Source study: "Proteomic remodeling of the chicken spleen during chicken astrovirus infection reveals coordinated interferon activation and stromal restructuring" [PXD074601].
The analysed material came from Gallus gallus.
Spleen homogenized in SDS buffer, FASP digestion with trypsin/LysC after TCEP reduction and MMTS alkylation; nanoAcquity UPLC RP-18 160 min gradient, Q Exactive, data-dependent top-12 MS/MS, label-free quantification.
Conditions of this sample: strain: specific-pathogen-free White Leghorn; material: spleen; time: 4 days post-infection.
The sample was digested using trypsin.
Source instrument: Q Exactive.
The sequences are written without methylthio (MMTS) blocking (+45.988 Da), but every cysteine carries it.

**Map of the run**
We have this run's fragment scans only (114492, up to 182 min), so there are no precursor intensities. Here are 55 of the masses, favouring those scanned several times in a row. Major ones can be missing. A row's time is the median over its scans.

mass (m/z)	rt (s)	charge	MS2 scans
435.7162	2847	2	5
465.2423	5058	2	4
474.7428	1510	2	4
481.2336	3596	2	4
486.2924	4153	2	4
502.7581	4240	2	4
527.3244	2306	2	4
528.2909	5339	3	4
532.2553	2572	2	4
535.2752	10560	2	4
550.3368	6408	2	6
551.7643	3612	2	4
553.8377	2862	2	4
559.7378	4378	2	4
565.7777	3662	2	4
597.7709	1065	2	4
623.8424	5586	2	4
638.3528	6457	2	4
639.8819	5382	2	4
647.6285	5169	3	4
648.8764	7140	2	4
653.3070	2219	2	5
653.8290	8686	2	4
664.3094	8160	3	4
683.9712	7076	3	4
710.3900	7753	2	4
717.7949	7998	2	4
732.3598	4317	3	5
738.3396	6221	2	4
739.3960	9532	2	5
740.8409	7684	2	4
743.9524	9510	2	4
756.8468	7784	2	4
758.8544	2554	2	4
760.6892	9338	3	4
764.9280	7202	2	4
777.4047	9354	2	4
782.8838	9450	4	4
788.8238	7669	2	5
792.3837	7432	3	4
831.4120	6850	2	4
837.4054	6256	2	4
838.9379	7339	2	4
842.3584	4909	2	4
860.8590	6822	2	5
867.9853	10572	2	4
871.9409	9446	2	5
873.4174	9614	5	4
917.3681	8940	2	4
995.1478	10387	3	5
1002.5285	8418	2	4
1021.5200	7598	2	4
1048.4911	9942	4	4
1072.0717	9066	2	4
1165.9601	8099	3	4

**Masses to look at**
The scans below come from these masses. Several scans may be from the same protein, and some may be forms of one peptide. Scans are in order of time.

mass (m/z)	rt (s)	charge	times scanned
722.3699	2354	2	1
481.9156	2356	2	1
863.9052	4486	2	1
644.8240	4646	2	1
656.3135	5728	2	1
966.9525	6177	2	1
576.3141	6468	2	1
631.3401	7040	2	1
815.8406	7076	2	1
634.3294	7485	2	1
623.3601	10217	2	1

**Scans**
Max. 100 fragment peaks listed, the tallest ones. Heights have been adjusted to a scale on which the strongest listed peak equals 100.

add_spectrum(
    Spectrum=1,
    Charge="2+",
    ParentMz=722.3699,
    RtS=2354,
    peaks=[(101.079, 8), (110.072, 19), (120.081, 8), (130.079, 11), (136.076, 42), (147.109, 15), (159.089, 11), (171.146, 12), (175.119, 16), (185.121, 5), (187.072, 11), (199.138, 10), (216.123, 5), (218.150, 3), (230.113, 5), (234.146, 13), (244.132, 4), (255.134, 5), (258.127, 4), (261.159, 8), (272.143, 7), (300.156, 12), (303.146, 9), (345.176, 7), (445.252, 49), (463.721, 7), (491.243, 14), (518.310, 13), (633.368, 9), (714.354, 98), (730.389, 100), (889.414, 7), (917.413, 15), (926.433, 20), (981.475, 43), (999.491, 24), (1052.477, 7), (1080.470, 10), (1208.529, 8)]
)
Best match: VVYRPN(+0.98)GPDGVGGR (prob. 80%)
From: small monomeric GTPase (RAB27A, A0A8V0ZEG2), if the peptide is right
Peak annotations: 136.076: Imm-Y; 175.119: y1; 445.252: y5; 463.721: y10++; 491.243: b9-H2O++; 518.310: b4; 714.354: y8; 730.389: b6; 926.433: y10; 981.475: b9-H2O; 999.491: b9

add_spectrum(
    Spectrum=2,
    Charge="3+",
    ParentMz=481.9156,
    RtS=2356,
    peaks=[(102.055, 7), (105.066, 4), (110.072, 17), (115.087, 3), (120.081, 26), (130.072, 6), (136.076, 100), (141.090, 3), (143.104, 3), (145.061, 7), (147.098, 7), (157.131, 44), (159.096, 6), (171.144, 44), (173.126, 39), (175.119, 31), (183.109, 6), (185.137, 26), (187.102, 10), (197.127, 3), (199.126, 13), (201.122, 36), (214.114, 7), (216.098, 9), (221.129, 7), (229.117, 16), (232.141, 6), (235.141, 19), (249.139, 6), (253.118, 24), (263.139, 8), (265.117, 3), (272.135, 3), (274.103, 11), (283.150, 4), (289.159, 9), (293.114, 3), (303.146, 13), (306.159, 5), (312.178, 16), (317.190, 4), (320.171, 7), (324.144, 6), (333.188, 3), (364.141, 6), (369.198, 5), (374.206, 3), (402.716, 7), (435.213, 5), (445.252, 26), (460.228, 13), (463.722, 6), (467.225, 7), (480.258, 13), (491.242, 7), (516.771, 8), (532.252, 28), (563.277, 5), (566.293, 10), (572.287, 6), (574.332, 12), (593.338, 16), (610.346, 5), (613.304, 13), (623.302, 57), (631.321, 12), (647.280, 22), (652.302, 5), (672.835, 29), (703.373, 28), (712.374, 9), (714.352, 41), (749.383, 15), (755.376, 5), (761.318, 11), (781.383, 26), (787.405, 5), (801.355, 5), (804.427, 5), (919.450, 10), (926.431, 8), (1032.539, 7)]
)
Best match: VVYRPN(+0.98)GPDGVGGR (prob. 98%)
From: small monomeric GTPase (RAB27A, A0A8V0ZEG2)
Peak annotations: 136.076: Imm-Y; 175.119: y1; 232.141: y2; 272.135: y3-NH3; 289.159: y3; 445.252: y5; 463.722: y10++; 491.242: b9-H2O++; 532.252: internal YRPN(+0.98); 623.302: y12++; 672.835: y13++; 712.374: b6-H2O; 714.352: y8; 787.405: b7; 926.431: y10

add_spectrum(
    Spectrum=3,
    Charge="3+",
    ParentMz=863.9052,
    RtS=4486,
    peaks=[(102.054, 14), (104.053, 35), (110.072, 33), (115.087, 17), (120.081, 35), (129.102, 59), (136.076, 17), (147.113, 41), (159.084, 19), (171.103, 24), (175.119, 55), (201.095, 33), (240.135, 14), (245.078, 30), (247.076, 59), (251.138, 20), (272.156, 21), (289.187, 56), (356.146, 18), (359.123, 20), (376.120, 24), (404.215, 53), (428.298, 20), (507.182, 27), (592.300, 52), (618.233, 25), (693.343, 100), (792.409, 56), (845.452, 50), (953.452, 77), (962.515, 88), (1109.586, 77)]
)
Best match: none found

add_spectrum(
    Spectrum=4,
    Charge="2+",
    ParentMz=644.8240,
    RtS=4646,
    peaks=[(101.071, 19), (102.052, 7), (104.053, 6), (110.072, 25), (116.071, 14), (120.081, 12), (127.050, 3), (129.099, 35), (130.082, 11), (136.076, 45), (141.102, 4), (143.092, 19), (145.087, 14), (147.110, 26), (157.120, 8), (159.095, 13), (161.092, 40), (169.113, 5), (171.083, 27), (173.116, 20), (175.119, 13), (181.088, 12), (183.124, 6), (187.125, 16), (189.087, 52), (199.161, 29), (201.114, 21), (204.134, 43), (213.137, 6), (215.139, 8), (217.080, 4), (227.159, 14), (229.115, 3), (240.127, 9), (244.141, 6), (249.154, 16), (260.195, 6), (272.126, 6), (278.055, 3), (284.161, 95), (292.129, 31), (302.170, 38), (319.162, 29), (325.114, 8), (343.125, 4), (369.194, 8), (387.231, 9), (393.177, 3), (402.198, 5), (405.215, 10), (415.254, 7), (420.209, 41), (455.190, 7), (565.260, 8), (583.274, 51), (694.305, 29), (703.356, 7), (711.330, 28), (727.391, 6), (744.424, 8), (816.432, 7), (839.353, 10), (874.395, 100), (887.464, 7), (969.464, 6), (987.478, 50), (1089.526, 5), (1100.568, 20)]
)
Best match: TSLLYQYTDGK (prob. 99%)
From: small monomeric GTPase (RAB27A, A0A8V0ZEG2)
Peak annotations: 101.071: Imm-Q; 136.076: Imm-Y; 147.110: y1; 161.092: a2; 189.087: b2; 204.134: y2; 217.080: internal TD; 284.161: b3-H2O; 292.129: internal YQ; 302.170: b3; 319.162: y3; 393.177: internal QYT; 402.198: y4-H2O; 405.215: internal LYQ; 415.254: b4; 420.209: y4; 455.190: internal YQY; 565.260: y5-H2O; 583.274: y5; 694.305: y6-NH3; 711.330: y6; 874.395: y7; 969.464: y8-H2O; 987.478: y8; 1100.568: y9

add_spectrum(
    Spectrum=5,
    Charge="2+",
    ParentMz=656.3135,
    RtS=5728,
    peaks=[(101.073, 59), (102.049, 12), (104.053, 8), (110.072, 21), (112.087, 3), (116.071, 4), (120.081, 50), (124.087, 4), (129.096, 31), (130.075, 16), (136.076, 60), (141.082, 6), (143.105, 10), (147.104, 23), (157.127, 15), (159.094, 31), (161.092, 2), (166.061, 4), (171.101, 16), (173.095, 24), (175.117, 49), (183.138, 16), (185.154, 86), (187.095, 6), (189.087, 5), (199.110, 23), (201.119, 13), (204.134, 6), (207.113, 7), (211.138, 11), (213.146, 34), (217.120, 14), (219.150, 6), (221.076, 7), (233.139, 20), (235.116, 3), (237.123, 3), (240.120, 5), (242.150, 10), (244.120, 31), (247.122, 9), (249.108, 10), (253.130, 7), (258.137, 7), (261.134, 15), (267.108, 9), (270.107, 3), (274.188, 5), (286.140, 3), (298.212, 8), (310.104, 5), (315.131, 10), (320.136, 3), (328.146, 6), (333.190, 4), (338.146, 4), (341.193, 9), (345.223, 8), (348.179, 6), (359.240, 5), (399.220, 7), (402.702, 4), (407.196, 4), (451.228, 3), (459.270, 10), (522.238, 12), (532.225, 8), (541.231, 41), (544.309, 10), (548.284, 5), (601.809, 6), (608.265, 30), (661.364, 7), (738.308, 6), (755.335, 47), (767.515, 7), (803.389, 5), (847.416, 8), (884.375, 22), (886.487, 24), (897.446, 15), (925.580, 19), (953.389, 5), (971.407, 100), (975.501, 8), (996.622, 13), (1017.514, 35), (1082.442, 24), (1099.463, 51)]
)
Best match: VLQSEFCNAVR (prob. 99%)
From: Protein lin-7 homolog C (LIN7C, Q5F425)
Peak annotations: 112.087: Imm-R-NH3; 120.081: Imm-F; 175.117: y1; 274.188: y2; 345.223: y3; 459.270: y4; 541.231: y9-H2O++; 608.265: y5; 738.308: y6-NH3; 755.335: y6; 884.375: y7; 953.389: y8-H2O; 971.407: y8; 1082.442: y9-NH3; 1099.463: y9

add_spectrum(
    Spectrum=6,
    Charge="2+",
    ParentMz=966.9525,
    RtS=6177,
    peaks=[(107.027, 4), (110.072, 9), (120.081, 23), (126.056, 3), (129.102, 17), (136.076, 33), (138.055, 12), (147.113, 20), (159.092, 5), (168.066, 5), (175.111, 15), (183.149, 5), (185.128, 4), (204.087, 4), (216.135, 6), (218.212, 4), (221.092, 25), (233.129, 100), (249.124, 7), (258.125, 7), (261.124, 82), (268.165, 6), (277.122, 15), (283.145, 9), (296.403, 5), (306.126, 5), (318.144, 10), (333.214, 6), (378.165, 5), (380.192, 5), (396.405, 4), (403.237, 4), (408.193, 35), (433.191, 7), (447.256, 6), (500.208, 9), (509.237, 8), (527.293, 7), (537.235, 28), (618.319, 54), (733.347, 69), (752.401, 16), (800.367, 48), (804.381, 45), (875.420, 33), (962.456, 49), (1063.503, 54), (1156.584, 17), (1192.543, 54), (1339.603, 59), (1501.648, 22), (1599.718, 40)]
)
Best match: YGIPYFETSAAN(+0.98)GNNVSK (prob. 99%)
From: small monomeric GTPase (RAB27A, A0A8V0ZEG2)
Peak annotations: 120.081: Imm-F; 129.102: y1-H2O; 136.076: Imm-Y; 147.113: y1; 216.135: y2-H2O; 221.092: b2; 233.129: internal PY-CO; 261.124: internal PY; 268.165: internal GIP; 333.214: y3; 378.165: internal FET; 408.193: internal PYF; 447.256: y4; 537.235: internal PYFE; 618.319: y6; 733.347: y7; 800.367: y15++; 804.381: y8; 875.420: y9; 962.456: y10; 1063.503: y11; 1192.543: y12; 1339.603: y13; 1599.718: y15

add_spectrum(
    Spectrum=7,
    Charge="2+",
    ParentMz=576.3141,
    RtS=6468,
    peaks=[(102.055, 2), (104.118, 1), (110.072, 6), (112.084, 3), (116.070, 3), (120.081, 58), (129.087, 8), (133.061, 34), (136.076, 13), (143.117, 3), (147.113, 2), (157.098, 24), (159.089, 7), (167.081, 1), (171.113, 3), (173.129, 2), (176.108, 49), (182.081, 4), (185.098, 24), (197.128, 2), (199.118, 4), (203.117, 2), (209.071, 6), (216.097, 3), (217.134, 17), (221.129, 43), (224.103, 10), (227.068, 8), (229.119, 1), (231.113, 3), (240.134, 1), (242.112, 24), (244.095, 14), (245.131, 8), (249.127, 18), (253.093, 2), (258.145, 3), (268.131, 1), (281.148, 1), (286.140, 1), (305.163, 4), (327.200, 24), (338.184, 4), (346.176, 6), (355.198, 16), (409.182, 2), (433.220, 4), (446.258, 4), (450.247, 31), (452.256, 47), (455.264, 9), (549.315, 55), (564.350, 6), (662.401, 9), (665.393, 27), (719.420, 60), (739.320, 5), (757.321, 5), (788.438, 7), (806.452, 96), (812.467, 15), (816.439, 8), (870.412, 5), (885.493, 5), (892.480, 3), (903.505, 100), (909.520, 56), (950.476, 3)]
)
Best match: FTPSGIVGAFR (prob. 99%)
From: ATP synthase F(0) complex subunit f, mitochondrial (ATP5J2, A0A8V0ZQN7)
Peak annotations: 120.081: Imm-F; 143.117: internal GI-CO; 157.098: internal VG; 171.113: internal GI; 221.129: a2; 224.103: internal PSG-H2O; 231.113: b2-H2O; 240.134: internal SGI-H2O; 242.112: internal PSG; 249.127: b2; 258.145: internal SGI; 268.131: internal TPS-H2O; 286.140: internal TPS; 305.163: y2-NH3; 346.176: b3; 355.198: internal PSGI; 433.220: y4-NH3; 450.247: y4; 452.256: y9++; 549.315: y5; 662.401: y6; 719.420: y7; 788.438: y8-H2O; 806.452: y8; 885.493: y9-H2O; 903.505: y9

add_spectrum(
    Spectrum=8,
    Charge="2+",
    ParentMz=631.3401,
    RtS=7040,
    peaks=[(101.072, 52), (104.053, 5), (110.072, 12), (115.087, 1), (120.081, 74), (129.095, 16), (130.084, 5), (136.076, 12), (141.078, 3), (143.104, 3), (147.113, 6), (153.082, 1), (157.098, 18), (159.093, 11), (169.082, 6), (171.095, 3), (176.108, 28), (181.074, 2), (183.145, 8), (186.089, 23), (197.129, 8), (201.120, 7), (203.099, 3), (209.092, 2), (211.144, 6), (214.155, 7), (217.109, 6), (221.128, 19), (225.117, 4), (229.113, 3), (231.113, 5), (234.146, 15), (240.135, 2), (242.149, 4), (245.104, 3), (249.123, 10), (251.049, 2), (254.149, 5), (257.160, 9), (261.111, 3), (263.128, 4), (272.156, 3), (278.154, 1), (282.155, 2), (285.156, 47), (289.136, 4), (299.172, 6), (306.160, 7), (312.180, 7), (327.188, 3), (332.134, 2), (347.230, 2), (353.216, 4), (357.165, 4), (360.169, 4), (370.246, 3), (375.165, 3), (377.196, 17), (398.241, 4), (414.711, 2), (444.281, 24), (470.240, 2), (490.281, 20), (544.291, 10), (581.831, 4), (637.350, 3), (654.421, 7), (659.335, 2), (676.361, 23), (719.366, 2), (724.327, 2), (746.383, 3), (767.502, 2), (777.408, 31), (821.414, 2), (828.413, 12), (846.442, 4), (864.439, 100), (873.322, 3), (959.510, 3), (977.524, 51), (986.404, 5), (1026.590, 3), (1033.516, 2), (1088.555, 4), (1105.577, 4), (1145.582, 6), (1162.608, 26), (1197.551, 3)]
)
Best match: VGQLSTWLAMR (prob. 99%)
From: ATP synthase F(0) complex subunit f, mitochondrial (ATP5J2, A0A8V0ZQN7)
Peak annotations: 101.072: Imm-Q; 104.053: Imm-M; 157.098: b2; 159.093: Imm-W; 186.089: internal GQ; 214.155: internal QL-CO; 242.149: internal QL; 257.160: a3; 285.156: b3; 289.136: y2-NH3; 299.172: internal GQL; 306.160: y2; 360.169: y3-NH3; 370.246: a4; 375.165: internal STW; 377.196: y3; 398.241: b4; 490.281: y4; 544.291: y9-H2O++; 659.335: y5-NH3; 676.361: y5; 777.408: y6; 864.439: y7; 959.510: y8-H2O; 977.524: y8; 1088.555: y9-NH3; 1105.577: y9; 1145.582: y10-NH3; 1162.608: y10

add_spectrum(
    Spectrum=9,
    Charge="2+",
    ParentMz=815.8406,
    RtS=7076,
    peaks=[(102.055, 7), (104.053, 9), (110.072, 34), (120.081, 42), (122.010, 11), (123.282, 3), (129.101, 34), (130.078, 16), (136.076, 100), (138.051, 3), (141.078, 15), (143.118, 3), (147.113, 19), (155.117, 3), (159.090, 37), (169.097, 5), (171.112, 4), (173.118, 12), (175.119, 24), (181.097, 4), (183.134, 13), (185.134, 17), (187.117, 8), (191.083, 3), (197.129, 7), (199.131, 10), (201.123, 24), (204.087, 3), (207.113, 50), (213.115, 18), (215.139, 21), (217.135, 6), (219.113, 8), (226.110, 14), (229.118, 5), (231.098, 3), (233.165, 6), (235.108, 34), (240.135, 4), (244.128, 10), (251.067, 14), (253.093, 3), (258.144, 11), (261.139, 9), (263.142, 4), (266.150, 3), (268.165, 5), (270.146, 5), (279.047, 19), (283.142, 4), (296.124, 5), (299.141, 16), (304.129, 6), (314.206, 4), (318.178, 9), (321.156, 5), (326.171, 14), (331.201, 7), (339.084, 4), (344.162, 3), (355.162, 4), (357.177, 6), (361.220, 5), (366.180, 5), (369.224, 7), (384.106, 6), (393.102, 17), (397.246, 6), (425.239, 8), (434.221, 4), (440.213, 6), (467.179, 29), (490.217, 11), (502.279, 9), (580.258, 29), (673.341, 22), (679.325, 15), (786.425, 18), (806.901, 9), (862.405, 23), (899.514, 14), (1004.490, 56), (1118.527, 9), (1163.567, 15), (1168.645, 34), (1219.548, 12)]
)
Best match: AYCENPDIVLCGNK (prob. 99%)
From: small monomeric GTPase (RAB27A, A0A8V0ZEG2)
Peak annotations: 102.055: Imm-E; 129.101: y1-H2O; 136.076: Imm-Y; 147.113: y1; 207.113: a2; 235.108: b2; 244.128: y2-NH3; 318.178: y3; 326.171: internal PDI; 384.106: b3; 425.239: internal PDIV; 440.213: internal NPDI; 467.179: y4; 580.258: y5; 679.325: y6; 1004.490: y9; 1118.527: y10

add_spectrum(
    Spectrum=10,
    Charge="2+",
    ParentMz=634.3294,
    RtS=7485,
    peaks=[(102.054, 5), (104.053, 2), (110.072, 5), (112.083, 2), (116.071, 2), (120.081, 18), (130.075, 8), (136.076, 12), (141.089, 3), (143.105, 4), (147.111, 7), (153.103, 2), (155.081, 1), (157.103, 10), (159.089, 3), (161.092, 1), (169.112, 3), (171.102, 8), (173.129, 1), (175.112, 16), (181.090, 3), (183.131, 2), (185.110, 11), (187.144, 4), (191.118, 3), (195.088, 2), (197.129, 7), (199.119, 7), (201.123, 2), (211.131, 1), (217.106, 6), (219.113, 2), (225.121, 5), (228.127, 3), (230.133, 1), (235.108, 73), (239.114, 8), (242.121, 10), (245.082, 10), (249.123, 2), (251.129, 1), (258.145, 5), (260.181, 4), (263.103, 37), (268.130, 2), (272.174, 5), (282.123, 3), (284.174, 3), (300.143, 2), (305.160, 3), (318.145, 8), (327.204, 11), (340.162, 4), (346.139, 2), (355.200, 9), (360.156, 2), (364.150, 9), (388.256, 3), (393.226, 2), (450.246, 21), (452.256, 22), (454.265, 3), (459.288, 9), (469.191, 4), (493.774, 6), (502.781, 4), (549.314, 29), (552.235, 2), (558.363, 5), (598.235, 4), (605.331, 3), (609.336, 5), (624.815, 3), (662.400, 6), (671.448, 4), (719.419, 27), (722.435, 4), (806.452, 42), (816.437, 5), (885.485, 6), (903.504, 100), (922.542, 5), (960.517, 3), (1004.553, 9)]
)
Best match: DFTPSGIVGAFR picked at isotope +1 (prob. 99%)
From: ATP synthase F(0) complex subunit f, mitochondrial (ATP5J2, A0A8V0ZQN7)
Peak annotations: 120.081: Imm-F; 191.118: internal AF-CO; 219.113: internal AF; 235.108: a2; 249.123: internal FT; 258.145: internal SGI; 263.103: b2; 305.160: y2-NH3; 327.204: internal GIVG; 346.139: b3-H2O; 355.200: internal PSGI; 364.150: b3; 393.226: y3; 450.246: y4; 452.256: y9++; 454.265: internal PSGIV; 493.774: y10-H2O++; 502.781: y10++; 549.314: y5; 662.400: y6; 719.419: y7; 806.452: y8; 903.504: y9; 1004.553: y10

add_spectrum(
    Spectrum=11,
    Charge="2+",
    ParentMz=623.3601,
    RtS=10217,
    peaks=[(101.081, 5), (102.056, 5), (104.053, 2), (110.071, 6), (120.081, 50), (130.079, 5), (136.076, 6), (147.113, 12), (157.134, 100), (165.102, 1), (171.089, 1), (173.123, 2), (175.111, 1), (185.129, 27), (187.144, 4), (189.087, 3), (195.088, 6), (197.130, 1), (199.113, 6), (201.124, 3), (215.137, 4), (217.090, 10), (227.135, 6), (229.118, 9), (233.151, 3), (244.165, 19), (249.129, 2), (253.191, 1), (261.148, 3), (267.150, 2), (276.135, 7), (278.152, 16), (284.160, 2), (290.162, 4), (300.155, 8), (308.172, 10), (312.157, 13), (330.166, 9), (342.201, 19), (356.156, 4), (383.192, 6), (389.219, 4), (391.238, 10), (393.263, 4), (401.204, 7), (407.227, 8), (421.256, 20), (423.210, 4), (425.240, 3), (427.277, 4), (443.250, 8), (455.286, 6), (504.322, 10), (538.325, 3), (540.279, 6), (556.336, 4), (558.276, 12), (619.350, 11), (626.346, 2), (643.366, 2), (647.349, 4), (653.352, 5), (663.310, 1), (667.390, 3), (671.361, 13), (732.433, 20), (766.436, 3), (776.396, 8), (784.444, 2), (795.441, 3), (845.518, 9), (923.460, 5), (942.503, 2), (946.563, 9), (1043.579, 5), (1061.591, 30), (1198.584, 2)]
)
Best match: AIDTLLDLIMK (prob. 99%)
From: small monomeric GTPase (RAB27A, A0A8V0ZEG2)
Peak annotations: 104.053: Imm-M; 147.113: y1; 157.134: a2; 185.129: b2; 187.144: internal TL-CO; 197.130: internal TL-H2O; 201.124: internal ID-CO; 215.137: internal TL; 229.118: internal ID; 278.152: y2; 300.155: b3; 312.157: internal IDT-H2O; 330.166: internal IDT; 342.201: internal LLD; 383.192: b4-H2O; 391.238: y3; 401.204: b4; 443.250: internal IDTL; 455.286: internal LLDL; 504.322: y4; 619.350: y5; 732.433: y6; 845.518: y7; 946.563: y8; 1043.579: y9-H2O; 1061.591: y9
Probably co-isolated: HGLIPEEFFQFLYPK, 3+, precursor 622.33. Ions: 195.088: b2; 244.165: y2; 308.172: b3; 407.227: y3; 421.256: b4; 647.349: b6; 776.396: b7; 795.441: y6; 923.460: b8; 942.503: y7; 1198.584: b10

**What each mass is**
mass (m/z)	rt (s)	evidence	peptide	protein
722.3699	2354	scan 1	VVYRPN(+0.98)GPDGVGGR (uncertain)	RAB27A, if the peptide is right
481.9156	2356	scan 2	VVYRPN(+0.98)GPDGVGGR	RAB27A
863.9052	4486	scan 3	unknown	-
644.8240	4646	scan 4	TSLLYQYTDGK	RAB27A
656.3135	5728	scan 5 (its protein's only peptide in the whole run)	VLQSEFCNAVR	LIN7C (rests on one peptide)
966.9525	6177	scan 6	YGIPYFETSAAN(+0.98)GNNVSK	RAB27A
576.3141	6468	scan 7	FTPSGIVGAFR	ATP5J2
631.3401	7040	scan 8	VGQLSTWLAMR	ATP5J2
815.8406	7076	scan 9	AYCENPDIVLCGNK	RAB27A
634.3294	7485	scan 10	DFTPSGIVGAFR picked at isotope +1	ATP5J2
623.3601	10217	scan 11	AIDTLLDLIMK	RAB27A

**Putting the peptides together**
- Scans 2, 4, 6, 9 and 11: 5 peptides of small monomeric GTPase (RAB27A, A0A8V0ZEG2). These scans cover residues 23-33, 51-64, 121-134 and 155-183 of its 240 residues. Scan 1 may belong here too.
- Scans 7, 8 and 10: 3 peptides of ATP synthase F(0) complex subunit f, mitochondrial (ATP5J2, A0A8V0ZQN7). These scans cover residues 117-139 of its 188 residues.